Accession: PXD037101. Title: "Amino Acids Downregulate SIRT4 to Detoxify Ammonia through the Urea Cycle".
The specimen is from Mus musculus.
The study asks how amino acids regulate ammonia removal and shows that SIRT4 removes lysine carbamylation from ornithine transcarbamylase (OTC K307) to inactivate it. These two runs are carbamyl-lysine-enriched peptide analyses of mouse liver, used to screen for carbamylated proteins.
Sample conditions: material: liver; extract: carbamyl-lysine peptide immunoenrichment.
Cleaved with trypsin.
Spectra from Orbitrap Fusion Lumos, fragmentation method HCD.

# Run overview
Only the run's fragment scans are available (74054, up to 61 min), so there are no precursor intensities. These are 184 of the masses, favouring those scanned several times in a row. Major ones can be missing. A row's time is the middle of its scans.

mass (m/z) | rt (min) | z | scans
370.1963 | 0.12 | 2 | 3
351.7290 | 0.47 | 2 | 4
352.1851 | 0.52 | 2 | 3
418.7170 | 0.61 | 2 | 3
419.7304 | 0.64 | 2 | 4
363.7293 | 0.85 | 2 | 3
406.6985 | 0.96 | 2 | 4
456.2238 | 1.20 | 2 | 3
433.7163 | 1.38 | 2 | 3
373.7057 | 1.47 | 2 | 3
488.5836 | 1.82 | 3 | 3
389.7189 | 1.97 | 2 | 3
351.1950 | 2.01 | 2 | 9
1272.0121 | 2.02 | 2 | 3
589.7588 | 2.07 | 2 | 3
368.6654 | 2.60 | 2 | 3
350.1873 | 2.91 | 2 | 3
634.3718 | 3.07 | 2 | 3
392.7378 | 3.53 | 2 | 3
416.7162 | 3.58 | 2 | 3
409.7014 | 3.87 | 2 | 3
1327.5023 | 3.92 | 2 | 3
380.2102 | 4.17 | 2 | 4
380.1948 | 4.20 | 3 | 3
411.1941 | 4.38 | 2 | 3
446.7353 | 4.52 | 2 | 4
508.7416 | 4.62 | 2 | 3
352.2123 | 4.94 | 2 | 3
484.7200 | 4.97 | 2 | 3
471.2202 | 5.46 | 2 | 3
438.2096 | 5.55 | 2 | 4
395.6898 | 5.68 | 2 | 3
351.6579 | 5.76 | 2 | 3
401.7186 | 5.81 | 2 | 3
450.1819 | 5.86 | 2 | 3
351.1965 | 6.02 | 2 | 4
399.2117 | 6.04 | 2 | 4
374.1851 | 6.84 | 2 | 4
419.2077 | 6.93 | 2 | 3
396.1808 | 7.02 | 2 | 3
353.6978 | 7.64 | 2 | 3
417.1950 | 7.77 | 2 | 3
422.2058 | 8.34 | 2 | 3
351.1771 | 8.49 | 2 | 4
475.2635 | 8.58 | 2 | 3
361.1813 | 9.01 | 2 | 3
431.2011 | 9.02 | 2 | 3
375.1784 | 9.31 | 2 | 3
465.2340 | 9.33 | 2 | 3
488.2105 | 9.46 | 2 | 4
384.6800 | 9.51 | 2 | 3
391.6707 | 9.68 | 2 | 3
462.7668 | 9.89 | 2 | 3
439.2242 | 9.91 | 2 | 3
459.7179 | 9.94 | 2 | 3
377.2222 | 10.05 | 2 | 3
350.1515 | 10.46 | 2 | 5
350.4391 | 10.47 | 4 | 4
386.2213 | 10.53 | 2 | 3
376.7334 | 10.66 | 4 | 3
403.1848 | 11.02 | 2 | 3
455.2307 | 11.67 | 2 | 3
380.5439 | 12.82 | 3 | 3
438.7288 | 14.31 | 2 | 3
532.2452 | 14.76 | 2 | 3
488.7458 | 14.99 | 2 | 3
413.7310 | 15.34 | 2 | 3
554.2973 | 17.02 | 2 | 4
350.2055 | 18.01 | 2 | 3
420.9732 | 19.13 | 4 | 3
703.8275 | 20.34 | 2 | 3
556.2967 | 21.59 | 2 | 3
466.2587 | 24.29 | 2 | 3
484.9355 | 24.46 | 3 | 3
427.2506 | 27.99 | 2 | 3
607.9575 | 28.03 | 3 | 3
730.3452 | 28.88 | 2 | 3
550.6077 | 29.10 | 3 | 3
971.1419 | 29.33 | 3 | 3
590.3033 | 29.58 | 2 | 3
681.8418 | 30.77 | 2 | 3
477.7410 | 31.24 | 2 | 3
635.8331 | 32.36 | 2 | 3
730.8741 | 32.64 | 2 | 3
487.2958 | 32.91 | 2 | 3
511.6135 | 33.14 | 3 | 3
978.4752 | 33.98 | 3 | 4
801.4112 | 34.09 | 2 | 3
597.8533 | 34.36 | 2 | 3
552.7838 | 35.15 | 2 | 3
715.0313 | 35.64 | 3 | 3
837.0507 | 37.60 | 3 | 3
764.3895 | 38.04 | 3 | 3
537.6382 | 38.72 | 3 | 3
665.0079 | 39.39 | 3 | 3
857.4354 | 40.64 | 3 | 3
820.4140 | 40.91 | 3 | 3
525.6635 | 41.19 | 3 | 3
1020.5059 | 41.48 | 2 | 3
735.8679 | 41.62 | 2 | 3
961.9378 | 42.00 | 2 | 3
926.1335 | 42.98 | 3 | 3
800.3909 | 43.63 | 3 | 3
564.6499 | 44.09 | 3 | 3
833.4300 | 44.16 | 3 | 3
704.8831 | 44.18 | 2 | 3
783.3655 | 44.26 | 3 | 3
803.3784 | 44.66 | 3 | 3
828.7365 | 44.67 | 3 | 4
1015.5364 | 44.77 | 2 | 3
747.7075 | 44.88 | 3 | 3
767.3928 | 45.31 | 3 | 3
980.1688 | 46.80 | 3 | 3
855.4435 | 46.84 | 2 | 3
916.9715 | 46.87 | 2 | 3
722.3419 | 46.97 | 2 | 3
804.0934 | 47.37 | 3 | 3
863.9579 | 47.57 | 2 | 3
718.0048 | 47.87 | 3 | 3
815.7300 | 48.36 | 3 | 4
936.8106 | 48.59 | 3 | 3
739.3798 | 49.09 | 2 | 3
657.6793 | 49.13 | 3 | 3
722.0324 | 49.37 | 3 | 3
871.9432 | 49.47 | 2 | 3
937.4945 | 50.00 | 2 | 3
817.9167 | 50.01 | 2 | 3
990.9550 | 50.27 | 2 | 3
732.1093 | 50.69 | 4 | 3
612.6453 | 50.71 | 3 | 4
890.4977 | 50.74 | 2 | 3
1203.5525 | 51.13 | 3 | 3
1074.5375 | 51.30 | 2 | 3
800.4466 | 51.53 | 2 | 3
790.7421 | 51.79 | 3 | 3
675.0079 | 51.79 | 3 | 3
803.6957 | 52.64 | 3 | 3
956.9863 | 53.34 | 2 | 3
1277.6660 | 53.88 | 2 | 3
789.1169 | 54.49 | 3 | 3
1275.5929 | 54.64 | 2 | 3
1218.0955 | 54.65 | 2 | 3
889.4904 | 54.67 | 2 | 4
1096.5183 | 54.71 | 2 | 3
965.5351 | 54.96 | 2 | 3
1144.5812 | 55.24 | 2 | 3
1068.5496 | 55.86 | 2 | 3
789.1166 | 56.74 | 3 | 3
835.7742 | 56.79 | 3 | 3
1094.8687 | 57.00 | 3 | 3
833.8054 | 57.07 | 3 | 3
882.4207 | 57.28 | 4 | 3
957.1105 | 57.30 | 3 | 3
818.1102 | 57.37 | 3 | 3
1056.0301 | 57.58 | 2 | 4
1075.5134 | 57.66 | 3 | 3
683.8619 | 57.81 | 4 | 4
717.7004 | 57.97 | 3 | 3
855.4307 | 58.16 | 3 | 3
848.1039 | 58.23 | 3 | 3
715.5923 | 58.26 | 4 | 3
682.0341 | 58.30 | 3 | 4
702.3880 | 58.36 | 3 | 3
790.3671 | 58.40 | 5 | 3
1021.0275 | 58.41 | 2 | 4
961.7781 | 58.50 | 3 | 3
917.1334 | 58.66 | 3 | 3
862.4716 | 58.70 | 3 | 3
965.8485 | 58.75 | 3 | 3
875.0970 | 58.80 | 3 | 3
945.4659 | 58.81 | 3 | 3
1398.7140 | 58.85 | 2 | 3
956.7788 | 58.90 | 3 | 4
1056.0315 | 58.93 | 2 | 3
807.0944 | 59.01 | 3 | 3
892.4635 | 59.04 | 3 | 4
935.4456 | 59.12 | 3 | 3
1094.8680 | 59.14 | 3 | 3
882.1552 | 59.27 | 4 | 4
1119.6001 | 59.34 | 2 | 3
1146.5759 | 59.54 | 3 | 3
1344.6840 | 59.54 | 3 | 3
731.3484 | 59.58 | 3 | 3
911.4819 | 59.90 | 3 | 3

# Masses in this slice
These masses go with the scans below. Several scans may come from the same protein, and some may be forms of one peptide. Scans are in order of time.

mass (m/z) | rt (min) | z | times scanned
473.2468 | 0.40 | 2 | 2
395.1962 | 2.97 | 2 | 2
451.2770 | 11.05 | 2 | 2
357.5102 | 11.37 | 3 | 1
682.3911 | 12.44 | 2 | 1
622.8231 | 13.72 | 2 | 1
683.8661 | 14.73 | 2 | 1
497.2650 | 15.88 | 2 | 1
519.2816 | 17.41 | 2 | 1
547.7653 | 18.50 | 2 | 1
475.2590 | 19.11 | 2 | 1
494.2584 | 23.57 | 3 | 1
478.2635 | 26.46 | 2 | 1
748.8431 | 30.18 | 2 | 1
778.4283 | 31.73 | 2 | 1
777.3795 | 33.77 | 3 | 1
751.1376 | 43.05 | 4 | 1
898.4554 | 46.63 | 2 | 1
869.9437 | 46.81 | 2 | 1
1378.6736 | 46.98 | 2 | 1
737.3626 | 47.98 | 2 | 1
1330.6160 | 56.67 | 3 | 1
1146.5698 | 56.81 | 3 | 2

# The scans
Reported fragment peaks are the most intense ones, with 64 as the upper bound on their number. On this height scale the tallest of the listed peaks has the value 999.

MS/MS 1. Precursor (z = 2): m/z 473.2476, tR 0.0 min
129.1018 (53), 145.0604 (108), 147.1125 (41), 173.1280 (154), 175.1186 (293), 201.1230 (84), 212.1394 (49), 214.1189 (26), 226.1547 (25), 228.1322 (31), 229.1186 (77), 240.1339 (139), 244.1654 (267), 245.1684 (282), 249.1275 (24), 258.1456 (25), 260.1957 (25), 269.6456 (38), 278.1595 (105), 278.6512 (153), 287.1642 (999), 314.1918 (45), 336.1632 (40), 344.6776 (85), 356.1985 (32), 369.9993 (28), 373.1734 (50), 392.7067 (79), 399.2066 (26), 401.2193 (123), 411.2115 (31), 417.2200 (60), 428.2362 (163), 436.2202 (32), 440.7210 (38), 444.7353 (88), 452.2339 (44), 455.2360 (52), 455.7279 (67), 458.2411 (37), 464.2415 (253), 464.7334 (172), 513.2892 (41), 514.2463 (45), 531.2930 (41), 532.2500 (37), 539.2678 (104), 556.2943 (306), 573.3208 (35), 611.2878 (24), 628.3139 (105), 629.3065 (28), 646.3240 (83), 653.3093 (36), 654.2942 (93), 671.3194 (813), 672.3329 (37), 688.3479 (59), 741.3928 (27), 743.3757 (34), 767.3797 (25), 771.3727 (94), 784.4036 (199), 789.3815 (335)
Top candidate: GSLDQNRR (confidence 0.99)
Peak identities: b2 145.0604, internal SL-28 173.1280, y1 175.1186, internal SL 201.1230, internal LD 229.1186, b3-18 240.1339, b3 258.1456, y4-17(2+) 278.6512, y4(2+) 287.1642, y2-17 314.1918, y5-17(2+) 336.1632, y5(2+) 344.6776, b4 373.1734, y6-17(2+) 392.7067, internal QNR 399.2066, y6(2+) 401.2193, y3-17 428.2362, y7-17(2+) 436.2202, y7(2+) 444.7353, precursor-18(2+) 464.2415, precursor-17(2+) 464.7334, y4-17 556.2943, y4 573.3208, y5-17 671.3194, y5 688.3479, a7 743.3757, b7 771.3727, y6-17 784.4036

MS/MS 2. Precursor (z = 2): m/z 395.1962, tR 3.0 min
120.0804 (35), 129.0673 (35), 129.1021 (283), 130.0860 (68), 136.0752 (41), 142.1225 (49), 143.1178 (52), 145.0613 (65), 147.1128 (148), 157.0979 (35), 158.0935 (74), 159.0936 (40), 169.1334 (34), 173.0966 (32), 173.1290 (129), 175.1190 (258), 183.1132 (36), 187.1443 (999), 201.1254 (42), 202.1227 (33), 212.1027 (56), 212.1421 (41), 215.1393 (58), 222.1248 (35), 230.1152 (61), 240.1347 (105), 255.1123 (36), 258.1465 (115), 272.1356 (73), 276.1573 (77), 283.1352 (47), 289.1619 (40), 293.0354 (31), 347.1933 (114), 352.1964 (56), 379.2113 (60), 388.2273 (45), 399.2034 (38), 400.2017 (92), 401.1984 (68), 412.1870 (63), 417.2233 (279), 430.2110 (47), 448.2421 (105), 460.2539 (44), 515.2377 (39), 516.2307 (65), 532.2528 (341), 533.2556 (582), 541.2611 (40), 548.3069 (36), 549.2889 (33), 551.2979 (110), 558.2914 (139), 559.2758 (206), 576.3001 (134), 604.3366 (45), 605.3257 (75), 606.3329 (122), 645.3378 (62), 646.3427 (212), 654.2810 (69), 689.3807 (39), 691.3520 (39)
Compared with scan 1, this peptide measures about 156.10 Da lighter. The peaks in common include scan 1's b2, b3 and y1. Shifted by that mass: scan 1's y4 to 417.2233 (y3 here), y5 to 532.2528 (y4 here).
Top candidate: GSLDQNR (confidence 0.98)
Peak identities: b2 145.0613, y1-17 158.0935, y1 175.1190, b3-18 240.1347, b3 258.1465, y2-17 272.1356, y2 289.1619, y3-17 400.2017, y3 417.2233, y4 532.2528, y5 645.3378

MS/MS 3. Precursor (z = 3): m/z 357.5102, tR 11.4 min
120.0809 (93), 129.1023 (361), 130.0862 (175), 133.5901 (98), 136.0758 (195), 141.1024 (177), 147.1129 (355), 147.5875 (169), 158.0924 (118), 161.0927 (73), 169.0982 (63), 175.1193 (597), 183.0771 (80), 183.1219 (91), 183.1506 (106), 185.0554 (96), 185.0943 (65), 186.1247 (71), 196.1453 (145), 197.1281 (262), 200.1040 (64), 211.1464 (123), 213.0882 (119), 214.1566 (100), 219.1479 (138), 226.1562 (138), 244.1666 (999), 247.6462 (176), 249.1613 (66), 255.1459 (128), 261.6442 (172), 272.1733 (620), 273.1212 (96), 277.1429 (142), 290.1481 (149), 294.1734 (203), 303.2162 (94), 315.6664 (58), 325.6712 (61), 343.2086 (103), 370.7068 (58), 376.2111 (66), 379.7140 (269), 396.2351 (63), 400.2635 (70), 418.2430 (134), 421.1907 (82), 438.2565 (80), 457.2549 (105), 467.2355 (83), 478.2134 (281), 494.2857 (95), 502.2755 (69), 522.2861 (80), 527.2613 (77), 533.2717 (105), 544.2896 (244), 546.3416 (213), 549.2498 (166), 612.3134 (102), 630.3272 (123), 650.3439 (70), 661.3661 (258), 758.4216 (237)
Top candidate: HRVEAGMDR (confidence 0.99)
Peak identities: b2(2+) 147.5875, y1-17 158.0924, y1 175.1193, b4(2+) 261.6442, y2-17 273.1212, b2-17 277.1429, y2 290.1481, b2 294.1734, b6(2+) 325.6712, b3-17 376.2111, y3 421.1907, y8(2+) 467.2355, y4 478.2134, a4 494.2857, b4 522.2861, y5 549.2498, b6 650.3439

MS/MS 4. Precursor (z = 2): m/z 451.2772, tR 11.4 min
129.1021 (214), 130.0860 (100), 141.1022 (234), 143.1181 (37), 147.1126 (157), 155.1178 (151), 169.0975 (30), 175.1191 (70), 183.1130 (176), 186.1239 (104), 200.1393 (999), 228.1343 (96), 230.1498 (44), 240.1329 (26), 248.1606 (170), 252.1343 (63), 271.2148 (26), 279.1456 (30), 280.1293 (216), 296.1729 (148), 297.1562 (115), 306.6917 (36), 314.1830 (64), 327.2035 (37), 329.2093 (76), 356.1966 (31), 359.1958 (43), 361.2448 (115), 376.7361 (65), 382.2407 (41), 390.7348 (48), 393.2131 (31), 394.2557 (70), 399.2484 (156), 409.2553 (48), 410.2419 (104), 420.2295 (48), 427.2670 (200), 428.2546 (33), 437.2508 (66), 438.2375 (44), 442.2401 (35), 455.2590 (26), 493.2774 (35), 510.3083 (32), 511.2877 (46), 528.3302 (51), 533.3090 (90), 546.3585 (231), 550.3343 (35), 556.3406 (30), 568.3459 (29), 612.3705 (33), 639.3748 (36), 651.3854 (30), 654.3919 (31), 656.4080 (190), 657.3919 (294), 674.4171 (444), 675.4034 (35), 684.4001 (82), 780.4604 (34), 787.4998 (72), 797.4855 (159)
Top candidate: NIQK[Carbamidomethyl]ITK (confidence 0.90)
Peak identities: y1-18 129.1021, y1-17 130.0860, y1 147.1126, a2 200.1393, b2 228.1343, y2-18 230.1498, y2 248.1606, internal QK[Carbamidomethyl] 314.1830, b3 356.1966, y3 361.2448, y6(2+) 394.2557, internal IQK[Carbamidomethyl] 427.2670, y4 546.3585, b5 654.3919, y5-18 656.4080, y5-17 657.3919, y5 674.4171, y6 787.4998

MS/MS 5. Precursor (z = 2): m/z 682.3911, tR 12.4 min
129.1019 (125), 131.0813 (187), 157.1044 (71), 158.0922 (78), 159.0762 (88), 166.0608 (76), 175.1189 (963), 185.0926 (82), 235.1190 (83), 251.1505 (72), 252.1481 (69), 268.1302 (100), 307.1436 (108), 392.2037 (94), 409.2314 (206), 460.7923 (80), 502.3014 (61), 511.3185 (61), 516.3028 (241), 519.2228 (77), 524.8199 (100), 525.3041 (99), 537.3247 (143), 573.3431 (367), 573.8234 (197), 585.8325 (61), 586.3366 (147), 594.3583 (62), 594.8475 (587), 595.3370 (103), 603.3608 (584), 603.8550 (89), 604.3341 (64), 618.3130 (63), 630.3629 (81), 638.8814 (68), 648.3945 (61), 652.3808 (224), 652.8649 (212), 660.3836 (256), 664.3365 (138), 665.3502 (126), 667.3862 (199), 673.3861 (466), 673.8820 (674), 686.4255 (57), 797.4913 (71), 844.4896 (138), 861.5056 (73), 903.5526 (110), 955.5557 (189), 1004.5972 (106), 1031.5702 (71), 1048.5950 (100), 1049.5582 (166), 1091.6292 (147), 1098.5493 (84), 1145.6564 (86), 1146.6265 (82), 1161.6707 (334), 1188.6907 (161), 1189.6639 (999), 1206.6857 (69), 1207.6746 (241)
Top candidate: SAPSTGGVK[Trimethyl]KPHR (confidence 0.70)
Peak identities: a2 131.0813, y1-17 158.0922, b2 159.0762, y1 175.1189, internal PS 185.0926, internal PH 235.1190, y3-17 392.2037, y3 409.2314, y8(2+) 460.7923, y9(2+) 511.3185, y4 537.3247, b12-18(2+) 586.3366, y11-18(2+) 594.3583, y11-17(2+) 594.8475, b12(2+) 595.3370, y11(2+) 603.3608, y12-17(2+) 630.3629, y12(2+) 638.8814, precursor-18(2+) 673.3861, precursor-17(2+) 673.8820, y8-17 903.5526, b10 955.5557, y9-17 1004.5972, y10-17 1091.6292, a12 1161.6707, y11-17 1188.6907, b12 1189.6639

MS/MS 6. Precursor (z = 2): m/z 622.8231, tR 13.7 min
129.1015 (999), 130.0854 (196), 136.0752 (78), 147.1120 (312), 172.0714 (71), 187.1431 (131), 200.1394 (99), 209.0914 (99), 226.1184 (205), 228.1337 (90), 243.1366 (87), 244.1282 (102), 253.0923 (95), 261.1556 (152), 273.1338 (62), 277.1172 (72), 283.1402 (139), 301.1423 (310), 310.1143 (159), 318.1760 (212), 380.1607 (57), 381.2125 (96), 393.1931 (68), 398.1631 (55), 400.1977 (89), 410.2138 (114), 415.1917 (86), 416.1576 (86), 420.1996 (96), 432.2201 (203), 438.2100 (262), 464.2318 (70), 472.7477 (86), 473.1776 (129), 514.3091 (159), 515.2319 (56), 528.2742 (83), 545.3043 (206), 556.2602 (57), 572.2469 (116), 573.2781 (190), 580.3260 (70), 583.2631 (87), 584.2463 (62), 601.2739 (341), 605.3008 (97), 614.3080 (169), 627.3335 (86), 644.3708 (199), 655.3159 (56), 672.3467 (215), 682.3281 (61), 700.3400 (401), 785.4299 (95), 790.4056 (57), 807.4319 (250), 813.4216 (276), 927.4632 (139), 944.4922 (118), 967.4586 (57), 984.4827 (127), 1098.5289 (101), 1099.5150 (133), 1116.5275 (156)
Top candidate: KGDHYVLNGNK (confidence 0.99)
Peak identities: y1-18 129.1015, y1-17 130.0854, imm(Y) 136.0752, y1 147.1120, internal NG 172.0714, internal LN-28 200.1394, internal LN 228.1337, y2-17 244.1282, internal DH 253.0923, y2 261.1556, b3-18 283.1402, b5(2+) 301.1423, internal GDH 310.1143, y3 318.1760, internal HYV 400.1977, a4 410.2138, y4-17 415.1917, internal DHY 416.1576, b4-18 420.1996, y4 432.2201, b4 438.2100, b8(2+) 464.2318, y8(2+) 472.7477, internal GDHY 473.1776, y5-17 528.2742, y5 545.3043, a5 573.2781, b5-18 583.2631, b5-17 584.2463, b5 601.2739, precursor-17(2+) 614.3080, y6 644.3708, a6 672.3467, b6-18 682.3281, b6 700.3400, a7 785.4299, y7-17 790.4056, y7 807.4319, b7 813.4216, b8 927.4632, y8 944.4922, b9-17 967.4586, b9 984.4827, b10 1098.5289, y10-17 1099.5150, y10 1116.5275

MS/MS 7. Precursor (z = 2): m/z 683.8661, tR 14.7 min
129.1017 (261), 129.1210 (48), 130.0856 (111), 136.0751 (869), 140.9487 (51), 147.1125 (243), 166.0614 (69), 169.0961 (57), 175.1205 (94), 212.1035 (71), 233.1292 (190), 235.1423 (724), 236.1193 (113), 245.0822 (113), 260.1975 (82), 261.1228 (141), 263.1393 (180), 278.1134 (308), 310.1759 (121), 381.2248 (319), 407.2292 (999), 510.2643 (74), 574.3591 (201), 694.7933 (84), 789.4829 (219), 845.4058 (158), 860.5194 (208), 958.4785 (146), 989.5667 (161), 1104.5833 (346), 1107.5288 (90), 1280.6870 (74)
Top candidate: YVDEASKK[Carbamidomethyl]EIK (confidence 0.70)
Peak identities: y1-18 129.1017, y1-17 130.0856, imm(Y) 136.0751, y1 147.1125, a2 235.1423, y2 260.1975, b2 263.1393, y4 574.3591, y6 789.4829, y7 860.5194, y8 989.5667, y9 1104.5833, b9 1107.5288

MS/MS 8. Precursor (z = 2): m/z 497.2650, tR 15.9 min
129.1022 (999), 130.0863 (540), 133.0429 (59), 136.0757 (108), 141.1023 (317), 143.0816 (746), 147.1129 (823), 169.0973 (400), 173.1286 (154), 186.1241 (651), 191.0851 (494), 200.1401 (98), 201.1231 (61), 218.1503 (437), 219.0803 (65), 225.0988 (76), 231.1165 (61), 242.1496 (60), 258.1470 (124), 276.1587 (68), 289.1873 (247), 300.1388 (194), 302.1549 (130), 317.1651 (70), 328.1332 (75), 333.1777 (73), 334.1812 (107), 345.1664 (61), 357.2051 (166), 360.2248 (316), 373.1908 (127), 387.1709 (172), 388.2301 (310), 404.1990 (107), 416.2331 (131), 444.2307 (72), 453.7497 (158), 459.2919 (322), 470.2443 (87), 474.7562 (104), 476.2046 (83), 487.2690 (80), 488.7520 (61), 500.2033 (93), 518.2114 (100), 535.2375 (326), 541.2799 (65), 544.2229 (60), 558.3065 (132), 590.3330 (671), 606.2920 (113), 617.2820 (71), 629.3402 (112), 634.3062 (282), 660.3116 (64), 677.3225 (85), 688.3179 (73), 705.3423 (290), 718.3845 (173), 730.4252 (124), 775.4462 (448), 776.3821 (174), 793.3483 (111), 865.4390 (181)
Top candidate: SMK[Carbamidomethyl]MVAAAK (confidence 0.90)
Peak identities: y1-18 129.1022, y1-17 130.0863, internal AA 143.0816, y1 147.1129, a2 191.0851, y2-18 200.1401, y2-17 201.1231, y2 218.1503, b2 219.0803, internal MV 231.1165, internal VAA 242.1496, y3 289.1873, internal MVA 302.1549, internal MK[Carbamidomethyl] 317.1651, y4 360.2248, internal MVAA 373.1908, b3-17 387.1709, y7(2+) 388.2301, b3 404.1990, internal K[Carbamidomethyl]MV 416.2331, y8(2+) 453.7497, y5 459.2919, internal K[Carbamidomethyl]MVA 487.2690, precursor-17(2+) 488.7520, b4-17 518.2114, b4 535.2375, y6 590.3330, b5-17 617.2820, b5 634.3062, b6-17 688.3179, b6 705.3423, y7 775.4462, b7 776.3821

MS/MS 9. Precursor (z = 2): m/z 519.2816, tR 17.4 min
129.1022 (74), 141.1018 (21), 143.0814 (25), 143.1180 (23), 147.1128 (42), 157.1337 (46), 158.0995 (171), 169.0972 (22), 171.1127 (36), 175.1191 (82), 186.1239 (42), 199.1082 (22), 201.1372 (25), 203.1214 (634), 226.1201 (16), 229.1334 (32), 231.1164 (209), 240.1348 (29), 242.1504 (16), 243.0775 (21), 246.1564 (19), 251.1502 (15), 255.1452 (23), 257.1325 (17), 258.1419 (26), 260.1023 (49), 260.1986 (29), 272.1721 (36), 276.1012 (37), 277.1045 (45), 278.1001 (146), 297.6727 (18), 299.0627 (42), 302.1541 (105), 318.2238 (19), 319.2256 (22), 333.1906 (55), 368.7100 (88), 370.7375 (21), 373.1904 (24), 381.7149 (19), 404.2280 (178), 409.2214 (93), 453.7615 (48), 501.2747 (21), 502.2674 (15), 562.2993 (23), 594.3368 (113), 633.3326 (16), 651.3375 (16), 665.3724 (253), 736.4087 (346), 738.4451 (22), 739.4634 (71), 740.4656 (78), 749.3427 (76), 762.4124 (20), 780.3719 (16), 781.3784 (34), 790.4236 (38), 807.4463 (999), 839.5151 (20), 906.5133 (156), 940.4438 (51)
Top candidate: MVAAAK[Carbamidomethyl]YAR (confidence 0.90)
Peak identities: internal AA 143.0814, internal VA-28 143.1180, internal VA 171.1127, y1 175.1191, a2 203.1214, b2 231.1164, internal VAA 242.1504, y2 246.1564, y4(2+) 297.6727, b3 302.1541, y5(2+) 333.1906, y6(2+) 368.7100, b4 373.1904, y7(2+) 404.2280, y3 409.2214, y8(2+) 453.7615, y4 594.3368, y5 665.3724, y6 736.4087, y7-17 790.4236, y7 807.4463, y8 906.5133

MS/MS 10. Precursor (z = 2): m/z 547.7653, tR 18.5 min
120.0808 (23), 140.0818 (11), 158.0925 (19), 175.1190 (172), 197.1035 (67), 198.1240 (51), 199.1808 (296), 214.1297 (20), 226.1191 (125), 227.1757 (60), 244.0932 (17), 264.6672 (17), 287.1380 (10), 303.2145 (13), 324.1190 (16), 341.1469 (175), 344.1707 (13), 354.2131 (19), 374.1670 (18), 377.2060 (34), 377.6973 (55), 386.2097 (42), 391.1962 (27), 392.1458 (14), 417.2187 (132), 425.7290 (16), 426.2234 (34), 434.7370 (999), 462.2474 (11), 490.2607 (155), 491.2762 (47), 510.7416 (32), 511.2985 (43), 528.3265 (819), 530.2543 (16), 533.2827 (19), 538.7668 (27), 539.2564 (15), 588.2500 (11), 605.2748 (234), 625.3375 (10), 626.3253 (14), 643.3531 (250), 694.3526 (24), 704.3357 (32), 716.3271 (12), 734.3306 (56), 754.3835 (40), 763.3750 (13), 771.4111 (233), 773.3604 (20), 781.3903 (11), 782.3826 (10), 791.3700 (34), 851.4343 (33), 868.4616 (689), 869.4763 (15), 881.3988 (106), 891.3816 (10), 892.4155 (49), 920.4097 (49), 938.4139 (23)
Top candidate: GRFEDVSER (confidence 0.99)
Peak identities: imm(F) 120.0808, y1-17 158.0925, y1 175.1190, b2-17 197.1035, b2 214.1297, y2-17 287.1380, b3-17 344.1707, y3-17 374.1670, y3 391.1962, internal FED 392.1458, y4 490.2607, y8-17(2+) 510.7416, precursor-17(2+) 539.2564, b6 704.3357, y6-18 716.3271, y6 734.3306, a7 763.3750, b7-18 773.3604, b7 791.3700, y7 881.3988, a8 892.4155, b8 920.4097
Probable co-eluting peptide: LLPQDPQKR, charge 2, m/z 547.82; its peaks: b2 227.1757, y2 303.2145, y4 528.3265, y5 643.3531, y6 771.4111, y7 868.4616

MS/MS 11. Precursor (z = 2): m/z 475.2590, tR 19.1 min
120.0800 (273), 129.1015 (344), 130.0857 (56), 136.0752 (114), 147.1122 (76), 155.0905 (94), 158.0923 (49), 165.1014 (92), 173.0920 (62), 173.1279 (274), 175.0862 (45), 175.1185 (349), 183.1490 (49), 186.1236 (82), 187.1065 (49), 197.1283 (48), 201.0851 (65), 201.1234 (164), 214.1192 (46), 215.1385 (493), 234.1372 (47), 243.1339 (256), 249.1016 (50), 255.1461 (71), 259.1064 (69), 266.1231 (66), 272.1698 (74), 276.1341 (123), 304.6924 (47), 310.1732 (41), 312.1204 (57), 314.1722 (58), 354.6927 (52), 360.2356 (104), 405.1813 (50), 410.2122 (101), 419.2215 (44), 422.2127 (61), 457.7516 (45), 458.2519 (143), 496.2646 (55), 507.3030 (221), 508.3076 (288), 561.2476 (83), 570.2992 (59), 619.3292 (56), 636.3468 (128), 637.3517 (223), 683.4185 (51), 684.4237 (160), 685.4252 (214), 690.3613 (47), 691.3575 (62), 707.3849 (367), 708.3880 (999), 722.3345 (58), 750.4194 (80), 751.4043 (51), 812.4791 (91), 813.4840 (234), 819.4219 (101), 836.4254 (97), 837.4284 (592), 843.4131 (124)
Top candidate: LEAEFGKR (confidence 0.99)
Peak identities: imm(F) 120.0800, y1-17 158.0923, y1 175.1185, a2 215.1385, b2 243.1339, b3 314.1722, y3 360.2356, y4 507.3030, y5 636.3468, y6-17 690.3613, y6 707.3849, y7 836.4254

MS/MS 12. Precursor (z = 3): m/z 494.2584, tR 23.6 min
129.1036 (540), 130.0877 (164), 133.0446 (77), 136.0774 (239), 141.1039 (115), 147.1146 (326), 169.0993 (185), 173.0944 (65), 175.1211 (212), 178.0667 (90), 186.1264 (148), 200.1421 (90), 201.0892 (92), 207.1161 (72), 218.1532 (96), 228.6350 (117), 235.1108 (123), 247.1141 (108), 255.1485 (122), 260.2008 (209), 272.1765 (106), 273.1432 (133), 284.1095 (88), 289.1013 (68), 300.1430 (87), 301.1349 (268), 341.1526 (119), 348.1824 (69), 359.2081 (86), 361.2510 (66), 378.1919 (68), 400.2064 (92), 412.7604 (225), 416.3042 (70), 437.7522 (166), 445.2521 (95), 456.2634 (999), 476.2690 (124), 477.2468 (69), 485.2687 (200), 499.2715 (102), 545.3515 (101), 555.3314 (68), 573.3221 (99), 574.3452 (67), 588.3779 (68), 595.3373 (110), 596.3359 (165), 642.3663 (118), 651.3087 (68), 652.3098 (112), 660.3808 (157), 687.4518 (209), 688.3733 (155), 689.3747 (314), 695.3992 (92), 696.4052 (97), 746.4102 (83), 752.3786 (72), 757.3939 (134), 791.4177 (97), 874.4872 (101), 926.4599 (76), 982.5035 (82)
Top candidate: AKPAMPQDSVPSPR (confidence 0.99)
Peak identities: y1 175.1211, b2 200.1421, y4(2+) 228.6350, y2-17 255.1485, y2 272.1765, internal PAM 300.1430, internal PQD 341.1526, y3 359.2081, y4 456.2634, b5 499.2715, y5 555.3314, b6 596.3359, y6 642.3663, y7 757.3939, b9 926.4599, y9 982.5035

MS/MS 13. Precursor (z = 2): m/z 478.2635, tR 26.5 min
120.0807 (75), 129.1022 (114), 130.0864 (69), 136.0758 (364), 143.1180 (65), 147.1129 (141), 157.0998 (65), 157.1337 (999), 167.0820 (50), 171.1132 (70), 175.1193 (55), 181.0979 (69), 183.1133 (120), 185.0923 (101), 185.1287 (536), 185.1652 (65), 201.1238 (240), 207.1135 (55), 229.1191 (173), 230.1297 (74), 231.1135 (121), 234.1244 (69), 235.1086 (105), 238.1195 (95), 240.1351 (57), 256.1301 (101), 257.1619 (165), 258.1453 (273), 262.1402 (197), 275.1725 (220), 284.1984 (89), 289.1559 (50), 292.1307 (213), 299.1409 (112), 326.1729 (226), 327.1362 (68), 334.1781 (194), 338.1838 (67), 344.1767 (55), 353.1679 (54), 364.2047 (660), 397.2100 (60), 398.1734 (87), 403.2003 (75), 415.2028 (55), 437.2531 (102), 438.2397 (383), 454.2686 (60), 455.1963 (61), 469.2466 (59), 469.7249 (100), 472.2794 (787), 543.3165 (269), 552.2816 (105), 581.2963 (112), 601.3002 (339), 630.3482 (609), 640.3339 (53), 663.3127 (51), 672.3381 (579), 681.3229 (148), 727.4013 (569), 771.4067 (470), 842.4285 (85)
Top candidate: ALVAYYQK (confidence 0.90)
Peak identities: y1-18 129.1022, y1-17 130.0864, imm(Y) 136.0758, y1 147.1129, a2 157.1337, b2 185.1287, y2-18 257.1619, y2-17 258.1453, y2 275.1725, b3 284.1984, internal VAY 334.1781, internal AYY 398.1734, y3 438.2397, internal YYQ 455.1963, y4 601.3002, y5 672.3381, y6 771.4067

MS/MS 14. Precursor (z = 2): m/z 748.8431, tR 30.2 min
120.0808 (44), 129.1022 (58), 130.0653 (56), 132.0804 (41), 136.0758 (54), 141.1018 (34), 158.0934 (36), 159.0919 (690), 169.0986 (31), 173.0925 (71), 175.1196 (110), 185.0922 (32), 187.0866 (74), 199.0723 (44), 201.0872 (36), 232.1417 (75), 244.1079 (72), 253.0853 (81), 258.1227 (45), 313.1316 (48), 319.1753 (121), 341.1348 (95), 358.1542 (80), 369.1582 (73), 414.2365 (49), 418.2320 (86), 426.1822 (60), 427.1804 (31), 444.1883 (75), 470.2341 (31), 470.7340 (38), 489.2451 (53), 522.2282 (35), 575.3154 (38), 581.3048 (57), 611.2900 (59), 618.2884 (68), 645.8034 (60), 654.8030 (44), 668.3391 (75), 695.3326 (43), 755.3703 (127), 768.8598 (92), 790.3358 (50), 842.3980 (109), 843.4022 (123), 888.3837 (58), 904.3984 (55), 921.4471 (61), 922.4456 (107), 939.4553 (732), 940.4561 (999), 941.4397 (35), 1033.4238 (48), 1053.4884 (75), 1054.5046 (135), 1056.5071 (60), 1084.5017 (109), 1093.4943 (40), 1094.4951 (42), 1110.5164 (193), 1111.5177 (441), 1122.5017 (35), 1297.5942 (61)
Top candidate: EAWGNPSSSYVSGR (confidence 0.99)
Peak identities: imm(Y) 136.0758, y1-17 158.0934, imm(W) 159.0919, a2 173.0925, y1 175.1196, internal PS 185.0922, b2 201.0872, y2 232.1417, internal WG 244.1079, internal AW 258.1227, y3 319.1753, internal WGN 358.1542, b3-18 369.1582, b4-18 426.1822, b4 444.1883, y9(2+) 470.2341, y5 581.3048, y6 668.3391, y7 755.3703, y8 842.3980, y9-18 921.4471, y9 939.4553, y10 1053.4884, y11-17 1093.4943, y11-17 M+1 1094.4951, y11 1110.5164

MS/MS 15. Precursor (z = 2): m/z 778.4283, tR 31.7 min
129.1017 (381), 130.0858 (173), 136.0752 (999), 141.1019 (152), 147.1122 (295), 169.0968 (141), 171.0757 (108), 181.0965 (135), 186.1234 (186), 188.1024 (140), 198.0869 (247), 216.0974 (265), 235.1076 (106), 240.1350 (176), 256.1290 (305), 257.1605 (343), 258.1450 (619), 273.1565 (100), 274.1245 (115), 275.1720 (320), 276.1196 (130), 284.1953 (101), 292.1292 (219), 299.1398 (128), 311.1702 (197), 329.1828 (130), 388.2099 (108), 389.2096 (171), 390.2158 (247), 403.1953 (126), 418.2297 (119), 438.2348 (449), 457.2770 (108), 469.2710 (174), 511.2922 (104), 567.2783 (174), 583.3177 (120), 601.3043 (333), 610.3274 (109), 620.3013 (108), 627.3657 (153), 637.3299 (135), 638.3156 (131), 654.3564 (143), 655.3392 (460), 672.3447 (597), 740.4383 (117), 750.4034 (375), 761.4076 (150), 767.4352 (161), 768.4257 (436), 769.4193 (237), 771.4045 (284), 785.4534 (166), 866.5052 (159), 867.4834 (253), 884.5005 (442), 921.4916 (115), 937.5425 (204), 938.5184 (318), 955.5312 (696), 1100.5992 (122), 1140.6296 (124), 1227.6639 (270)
Relative to scan 13, the neutral mass is about 600.33 Da heavier. Recurring here: that scan's y1, y2, y3, y4, y5 and y6. Moved by the same mass: scan 13's b2 to 785.4534 (b7 here).
Top candidate: QSISK[Carbamidomethyl]ALVAYYQK (confidence 0.90)
Peak identities: y1-18 129.1017, y1-17 130.0858, imm(Y) 136.0752, y1 147.1122, a2 188.1024, b2-18 198.0869, b2 216.0974, internal AY 235.1076, y2-18 257.1605, y2-17 258.1450, internal SK[Carbamidomethyl] 273.1565, y2 275.1720, internal ALV 284.1953, internal YQ 292.1292, b3-18 311.1702, b3 329.1828, y3 438.2348, internal ISK[Carbamidomethyl]A 457.2770, b9-18(2+) 469.2710, b5-18 583.3177, y4 601.3043, b6-18 654.3564, b6-17 655.3392, y5 672.3447, b7-18 767.4352, b7-17 768.4257, precursor-18(2+) 769.4193, y6 771.4045, b7 785.4534, b8-18 866.5052, b8-17 867.4834, y7 884.5005, b9-18 937.5425, b9-17 938.5184, y8 955.5312, b10-18 1100.5992, y9 1140.6296, y10 1227.6639

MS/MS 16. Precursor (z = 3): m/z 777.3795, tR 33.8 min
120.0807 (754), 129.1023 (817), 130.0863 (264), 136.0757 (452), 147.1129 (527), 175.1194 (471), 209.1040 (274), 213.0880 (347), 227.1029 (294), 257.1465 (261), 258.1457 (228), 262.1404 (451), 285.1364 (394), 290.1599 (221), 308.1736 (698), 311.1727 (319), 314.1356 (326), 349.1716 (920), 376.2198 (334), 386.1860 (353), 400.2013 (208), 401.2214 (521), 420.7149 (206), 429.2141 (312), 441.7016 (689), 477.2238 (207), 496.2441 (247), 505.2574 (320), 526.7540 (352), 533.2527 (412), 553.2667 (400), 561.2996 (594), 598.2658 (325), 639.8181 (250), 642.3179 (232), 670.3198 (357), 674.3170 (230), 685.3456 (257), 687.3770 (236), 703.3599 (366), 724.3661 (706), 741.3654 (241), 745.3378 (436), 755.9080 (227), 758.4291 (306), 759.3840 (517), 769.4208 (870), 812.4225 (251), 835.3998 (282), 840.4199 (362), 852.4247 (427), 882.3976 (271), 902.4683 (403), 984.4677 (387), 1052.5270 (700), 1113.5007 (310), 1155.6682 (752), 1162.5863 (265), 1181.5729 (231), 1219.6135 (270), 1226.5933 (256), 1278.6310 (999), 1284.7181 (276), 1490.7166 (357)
Top candidate: VAHFTFHPDPESLQYGQTQK (confidence 0.99)
Peak identities: imm(F) 120.0807, y1-18 129.1023, y1-17 130.0863, imm(Y) 136.0757, y1 147.1129, y2-17 258.1457, b3-18 290.1599, b3 308.1736, internal PES 314.1356, y3 376.2198, internal HFT 386.1860, b7(2+) 420.7149, b9(2+) 526.7540, internal HFTF 533.2527, y5 561.2996, y11(2+) 639.8181, b12-18(2+) 674.3170, b6-18 685.3456, b6 703.3599, y6 724.3661, a7 812.4225, y7-17 835.3998, b7 840.4199, y7 852.4247, y9 1052.5270, y10 1181.5729, y11 1278.6310, y13 1490.7166

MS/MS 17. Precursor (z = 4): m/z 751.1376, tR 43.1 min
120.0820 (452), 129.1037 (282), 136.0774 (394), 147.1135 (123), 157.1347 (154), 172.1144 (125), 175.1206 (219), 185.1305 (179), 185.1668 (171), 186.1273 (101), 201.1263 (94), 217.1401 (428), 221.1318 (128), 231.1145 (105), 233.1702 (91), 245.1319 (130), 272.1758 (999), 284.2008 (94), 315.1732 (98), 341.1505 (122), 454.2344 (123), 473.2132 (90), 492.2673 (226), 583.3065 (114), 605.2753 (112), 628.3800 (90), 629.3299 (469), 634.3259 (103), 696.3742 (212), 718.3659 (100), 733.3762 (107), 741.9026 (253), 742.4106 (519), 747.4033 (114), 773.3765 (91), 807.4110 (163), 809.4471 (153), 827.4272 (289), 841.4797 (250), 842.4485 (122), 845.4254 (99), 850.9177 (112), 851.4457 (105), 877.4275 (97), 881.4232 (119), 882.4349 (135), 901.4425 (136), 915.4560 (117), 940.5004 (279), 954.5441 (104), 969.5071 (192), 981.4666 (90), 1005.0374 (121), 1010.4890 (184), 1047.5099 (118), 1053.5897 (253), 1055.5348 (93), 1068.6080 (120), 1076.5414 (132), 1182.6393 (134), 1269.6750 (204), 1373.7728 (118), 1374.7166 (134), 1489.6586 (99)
Top candidate: MIGGKPQDIIFTSGGTESNNLVIHSMVR (confidence 0.99)
Peak identities: imm(F) 120.0820, y1 175.1206, a2 217.1401, b2 245.1319, internal PQD 341.1505, internal PQDI 454.2344, y4 492.2673, y10-17(2+) 583.3065, y5 629.3299, y6 742.4106, y15(2+) 807.4110, b8 827.4272, y7 841.4797, y16(2+) 850.9177, y17(2+) 901.4425, b9 940.5004, y8 954.5441, b10 1053.5897, y9 1068.6080, y10 1182.6393, y11 1269.6750

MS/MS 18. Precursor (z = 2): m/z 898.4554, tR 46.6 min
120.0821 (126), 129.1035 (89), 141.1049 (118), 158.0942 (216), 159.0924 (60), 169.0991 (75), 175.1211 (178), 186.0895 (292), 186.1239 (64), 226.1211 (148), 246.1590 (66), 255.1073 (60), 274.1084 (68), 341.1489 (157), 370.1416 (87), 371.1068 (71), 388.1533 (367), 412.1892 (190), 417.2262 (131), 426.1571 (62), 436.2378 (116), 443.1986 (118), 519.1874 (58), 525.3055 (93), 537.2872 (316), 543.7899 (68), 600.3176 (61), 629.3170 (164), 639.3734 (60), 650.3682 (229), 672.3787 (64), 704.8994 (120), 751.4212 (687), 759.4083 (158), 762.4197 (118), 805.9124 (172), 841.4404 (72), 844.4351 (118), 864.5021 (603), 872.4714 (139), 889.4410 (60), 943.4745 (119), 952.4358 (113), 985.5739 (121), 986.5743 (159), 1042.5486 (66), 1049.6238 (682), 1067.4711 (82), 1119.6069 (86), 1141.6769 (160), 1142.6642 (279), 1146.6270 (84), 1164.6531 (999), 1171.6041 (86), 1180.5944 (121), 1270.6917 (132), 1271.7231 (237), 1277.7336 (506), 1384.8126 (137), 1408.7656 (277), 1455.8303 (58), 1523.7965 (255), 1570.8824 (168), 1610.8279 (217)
Top candidate: NASDMIDK[Carbamidomethyl]LTLTFNR (confidence 0.90)
Peak identities: imm(F) 120.0821, a2 158.0942, y1 175.1211, b2 186.0895, b3-18 255.1073, internal ASD 274.1084, b4-18 370.1416, b4 388.1533, y3 436.2378, b5 519.1874, y8(2+) 525.3055, y4 537.2872, y10(2+) 639.3734, y5 650.3682, y11(2+) 704.8994, y6 751.4212, y12(2+) 762.4197, y13(2+) 805.9124, y14(2+) 841.4404, y7 864.5021, precursor-18(2+) 889.4410, y8 1049.6238, y9-18 1146.6270, y9 1164.6531, y10 1277.7336, y11 1408.7656, y12 1523.7965, y13 1610.8279

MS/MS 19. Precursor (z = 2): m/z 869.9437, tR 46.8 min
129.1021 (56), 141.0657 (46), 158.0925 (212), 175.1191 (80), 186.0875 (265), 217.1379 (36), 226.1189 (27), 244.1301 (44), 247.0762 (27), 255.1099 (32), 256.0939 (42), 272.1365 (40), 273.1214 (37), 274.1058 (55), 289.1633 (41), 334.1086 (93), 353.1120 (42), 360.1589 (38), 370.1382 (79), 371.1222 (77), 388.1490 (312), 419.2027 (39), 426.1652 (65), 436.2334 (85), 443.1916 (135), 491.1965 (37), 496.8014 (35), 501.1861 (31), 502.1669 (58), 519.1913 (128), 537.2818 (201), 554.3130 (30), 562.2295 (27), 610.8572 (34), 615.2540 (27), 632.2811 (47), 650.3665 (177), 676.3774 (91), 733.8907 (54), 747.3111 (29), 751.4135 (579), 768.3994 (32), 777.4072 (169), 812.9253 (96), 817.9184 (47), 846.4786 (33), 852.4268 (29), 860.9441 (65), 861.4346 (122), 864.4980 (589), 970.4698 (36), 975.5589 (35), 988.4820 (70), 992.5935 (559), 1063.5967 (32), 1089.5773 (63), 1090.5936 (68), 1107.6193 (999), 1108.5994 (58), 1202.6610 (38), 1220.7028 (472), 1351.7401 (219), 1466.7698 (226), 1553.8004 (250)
Against scan 18, the neutral mass is about 57.02 Da lighter. Recurring here: scan 18's b4, b5, y1, y3, y4, y5, y6 and y7. Shifted by that mass, divided by the ion's charge: that scan's y8 to 992.5935, y8(2+) to 496.8014, y9 to 1107.6193, y10 to 1220.7028, y10(2+) to 610.8572.
Top candidate: NASDMIDKLTLTFNR (confidence 0.99)
Peak identities: a2 158.0925, y1 175.1191, b2 186.0875, internal DK 244.1301, internal DM 247.0762, b3-18 255.1099, b3-17 256.0939, y2-17 272.1365, b3 273.1214, internal ASD 274.1058, y2 289.1633, internal SDM 334.1086, internal DMI 360.1589, b4-18 370.1382, b4-17 371.1222, b4 388.1490, y3-17 419.2027, y3 436.2334, a5 491.1965, y8(2+) 496.8014, b5-17 502.1669, b5 519.1913, y4 537.2818, y9(2+) 554.3130, y10(2+) 610.8572, b6-17 615.2540, b6 632.2811, y5 650.3665, y11(2+) 676.3774, y12(2+) 733.8907, b7 747.3111, y6 751.4135, y13-18(2+) 768.3994, y13(2+) 777.4072, y14(2+) 812.9253, y7-18 846.4786, precursor-18(2+) 860.9441, precursor-17(2+) 861.4346, y7 864.4980, b9-18 970.4698, y8-17 975.5589, b9 988.4820, y8 992.5935, y9-17 1090.5936, y9 1107.6193, y10 1220.7028, y11 1351.7401, y12 1466.7698, y13 1553.8004

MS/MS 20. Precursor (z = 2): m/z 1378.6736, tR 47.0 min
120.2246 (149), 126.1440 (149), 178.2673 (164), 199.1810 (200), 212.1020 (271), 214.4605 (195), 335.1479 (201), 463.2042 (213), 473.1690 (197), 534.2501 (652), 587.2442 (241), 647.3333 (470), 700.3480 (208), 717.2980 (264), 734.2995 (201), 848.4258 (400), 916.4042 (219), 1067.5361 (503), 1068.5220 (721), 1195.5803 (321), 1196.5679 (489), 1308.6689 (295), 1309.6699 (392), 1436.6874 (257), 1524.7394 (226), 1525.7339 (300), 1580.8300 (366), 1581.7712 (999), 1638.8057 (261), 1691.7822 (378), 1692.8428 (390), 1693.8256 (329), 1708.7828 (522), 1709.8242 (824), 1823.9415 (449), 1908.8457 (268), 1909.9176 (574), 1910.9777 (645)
Top candidate: LPNTC[Carbamidomethyl]NFSIQGSQLQ[Deamidated]GYTVLAQC[Carbamidomethyl]R (confidence 0.65); or LPNTC[Carbamidomethyl]NFSIQGSQ[Deamidated]LQGYTVLAQC[Carbamidomethyl]R (confidence 0.25)
Peak identities for the leading candidate: internal PN 212.1020, y2 335.1479, y3 463.2042, y4 534.2501, y5 647.3333, b8-18 916.4042, y9 1067.5361, y10 1196.5679, y11 1309.6699, y13 1524.7394, y13 M+1 1525.7339, y14 1581.7712, y15 1709.8242, y17 1909.9176

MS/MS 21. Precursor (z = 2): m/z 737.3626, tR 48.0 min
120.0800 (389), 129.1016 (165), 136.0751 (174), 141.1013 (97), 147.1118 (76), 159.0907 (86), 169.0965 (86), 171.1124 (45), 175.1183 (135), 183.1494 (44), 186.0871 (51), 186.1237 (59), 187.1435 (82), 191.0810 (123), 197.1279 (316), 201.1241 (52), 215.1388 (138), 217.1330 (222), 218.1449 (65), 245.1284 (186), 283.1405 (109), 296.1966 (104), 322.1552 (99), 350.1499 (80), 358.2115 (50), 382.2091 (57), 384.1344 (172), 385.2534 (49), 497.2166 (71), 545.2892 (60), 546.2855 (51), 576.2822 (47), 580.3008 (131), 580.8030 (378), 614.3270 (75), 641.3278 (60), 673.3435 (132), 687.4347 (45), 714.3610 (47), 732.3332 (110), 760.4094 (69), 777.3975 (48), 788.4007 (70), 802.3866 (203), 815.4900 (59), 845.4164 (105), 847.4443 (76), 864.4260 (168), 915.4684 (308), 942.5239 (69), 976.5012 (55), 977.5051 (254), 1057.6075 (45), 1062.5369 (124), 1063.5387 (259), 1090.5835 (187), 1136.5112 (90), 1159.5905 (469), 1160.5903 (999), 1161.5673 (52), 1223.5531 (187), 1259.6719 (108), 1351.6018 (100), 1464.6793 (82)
Top candidate: DMHLLSC[Carbamidomethyl]LESLR (confidence 0.90)
Peak identities: y1 175.1183, y3-17 358.2115, b3 384.1344, b4 497.2166, y10(2+) 614.3270, y6 777.3975, y7 864.4260, y8 977.5051, y9 1090.5835
Probable co-eluting peptide: ITVPFLEQC[Carbamidomethyl]PIR, charge 2, m/z 736.90; its peaks: b2 215.1388, y3 385.2534, y5 673.3435, y6 802.3866, y7 915.4684, y8 1062.5369, y9 1159.5905

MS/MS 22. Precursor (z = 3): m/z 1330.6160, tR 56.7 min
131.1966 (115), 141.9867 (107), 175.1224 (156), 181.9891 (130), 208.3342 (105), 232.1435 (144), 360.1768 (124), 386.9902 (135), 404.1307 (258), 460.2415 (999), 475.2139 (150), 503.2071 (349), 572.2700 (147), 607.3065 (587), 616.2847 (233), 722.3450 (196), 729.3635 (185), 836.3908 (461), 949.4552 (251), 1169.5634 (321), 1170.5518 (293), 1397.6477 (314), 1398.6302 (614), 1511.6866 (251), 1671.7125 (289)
Top candidate: DC[Carbamidomethyl]AGVILYAAEC[Carbamidomethyl]ATQVALDGIQC[Carbamidomethyl]LGGNGYINDFPMGR (confidence 0.90)
Peak identities: y1 175.1224, y2 232.1435, b4 404.1307, y4 460.2415, b5 503.2071, y5 607.3065, b6 616.2847, y6 722.3450, b7 729.3635, y7 836.3908, y8 949.4552, y10 1169.5634, y13 1397.6477

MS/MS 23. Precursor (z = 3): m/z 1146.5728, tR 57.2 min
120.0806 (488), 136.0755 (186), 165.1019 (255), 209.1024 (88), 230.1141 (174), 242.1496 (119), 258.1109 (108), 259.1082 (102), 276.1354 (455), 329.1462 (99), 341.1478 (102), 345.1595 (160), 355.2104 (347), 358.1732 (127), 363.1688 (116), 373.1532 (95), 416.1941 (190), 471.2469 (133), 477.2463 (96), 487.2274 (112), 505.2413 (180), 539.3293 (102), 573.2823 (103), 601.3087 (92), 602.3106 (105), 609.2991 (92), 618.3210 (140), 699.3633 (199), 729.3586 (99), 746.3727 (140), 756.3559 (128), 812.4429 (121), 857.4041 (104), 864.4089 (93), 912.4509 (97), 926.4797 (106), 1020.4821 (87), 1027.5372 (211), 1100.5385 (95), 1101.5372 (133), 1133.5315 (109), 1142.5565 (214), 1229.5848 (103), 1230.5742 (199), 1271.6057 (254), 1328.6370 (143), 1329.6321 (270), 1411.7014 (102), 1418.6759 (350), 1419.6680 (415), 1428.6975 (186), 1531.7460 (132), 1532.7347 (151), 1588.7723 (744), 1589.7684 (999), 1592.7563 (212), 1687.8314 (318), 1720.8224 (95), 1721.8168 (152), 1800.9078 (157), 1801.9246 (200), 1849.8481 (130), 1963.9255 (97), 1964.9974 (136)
Top candidate: FQSAAIGALQEASEAYLVGLFEDTNLC[Carbamidomethyl]AIHAK (confidence 0.99)
Peak identities: imm(F) 120.0806, imm(Y) 136.0755, internal HA 209.1024, internal SAA 230.1141, internal LQ 242.1496, b2-17 259.1082, b2 276.1354, internal QEA 329.1462, b3-18 345.1595, y3 355.2104, internal QSAA 358.1732, b3 363.1688, b4-18 416.1941, a5 477.2463, b5-18 487.2274, b5 505.2413, y5 539.3293, b6-17 601.3087, b6 618.3210, y6 699.3633, b8-17 729.3586, b8 746.3727, y7 812.4429, y8 926.4797, y9 1027.5372, y10 1142.5565, y11 1271.6057, y12 1418.6759, y12 M+1 1419.6680, y13 1531.7460, y14 1588.7723, y14 M+1 1589.7684, y15 1687.8314, y16 1800.9078, y16 M+1 1801.9246

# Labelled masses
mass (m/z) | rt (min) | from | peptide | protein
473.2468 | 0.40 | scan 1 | GSLDQNRR | Gss
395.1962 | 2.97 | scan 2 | GSLDQNR | Gss
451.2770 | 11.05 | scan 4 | NIQK[Carbamidomethyl]ITK | Atp5f1c
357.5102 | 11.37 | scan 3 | HRVEAGMDR | Afdn
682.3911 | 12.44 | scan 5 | SAPSTGGVK[Trimethyl]KPHR (uncertain) | H3-3a (or a close relative), if the peptide is right
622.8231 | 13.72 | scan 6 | KGDHYVLNGNK | Ivd
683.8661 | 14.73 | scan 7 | YVDEASKK[Carbamidomethyl]EIK (uncertain) | Rps16, if the peptide is right
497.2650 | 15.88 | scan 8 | SMK[Carbamidomethyl]MVAAAK | Atp5f1c
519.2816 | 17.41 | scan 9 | MVAAAK[Carbamidomethyl]YAR | Atp5f1c
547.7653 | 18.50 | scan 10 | GRFEDVSER | Gss
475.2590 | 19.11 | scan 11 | LEAEFGKR | Scly
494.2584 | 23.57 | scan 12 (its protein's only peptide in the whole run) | AKPAMPQDSVPSPR | Acly (rests on one peptide)
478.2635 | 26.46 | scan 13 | ALVAYYQK | Rps16
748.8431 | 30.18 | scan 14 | EAWGNPSSSYVSGR | Scly
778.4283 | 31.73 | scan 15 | QSISK[Carbamidomethyl]ALVAYYQK | Rps16
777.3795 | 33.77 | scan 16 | VAHFTFHPDPESLQYGQTQK | Bckdhb
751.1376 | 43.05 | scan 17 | MIGGKPQDIIFTSGGTESNNLVIHSMVR | Scly
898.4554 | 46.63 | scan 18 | NASDMIDK[Carbamidomethyl]LTLTFNR | Atp5f1c
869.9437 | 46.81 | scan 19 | NASDMIDKLTLTFNR | Atp5f1c
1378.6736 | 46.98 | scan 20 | LPNTC[Carbamidomethyl]NFSIQGSQLQ[Deamidated]GYTVLAQC[Carbamidomethyl]R (uncertain) | Scly
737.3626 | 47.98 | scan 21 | DMHLLSC[Carbamidomethyl]LESLR | Diaph1
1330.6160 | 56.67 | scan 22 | DC[Carbamidomethyl]AGVILYAAEC[Carbamidomethyl]ATQVALDGIQC[Carbamidomethyl]LGGNGYINDFPMGR | Ivd
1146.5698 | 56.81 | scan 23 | FQSAAIGALQEASEAYLVGLFEDTNLC[Carbamidomethyl]AIHAK | H3-3a (or a close relative)

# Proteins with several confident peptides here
- Scans 1, 2 and 10: 3 peptides of Glutathione synthetase (Gss, P51855). These scans cover residues 237-253 of its 474 residues.
- Scans 4, 8, 9, 18 and 19: 4 peptides of ATP synthase F(1) complex subunit gamma, mitochondrial (Atp5f1c, Q91VR2). These scans cover residues 40-58 and 263-277 of its 298 residues.
- Scans 6 and 22: 2 peptides of Isovaleryl-CoA dehydrogenase, mitochondrial (Ivd, Q9JHI5). These scans cover residues 184-194 and 357-393 of its 424 residues.
- Scans 11, 14, 17 and 20: 4 peptides of Selenocysteine lyase (Scly, Q9JLI6). These scans cover residues 44-57, 73-100, 322-329 and 342-365 of its 432 residues.
- Scans 13 and 15: 2 peptides of Small ribosomal subunit protein uS9 (Rps16, P14131). These scans cover residues 86-98 of its 146 residues. Scan 7 may belong here too.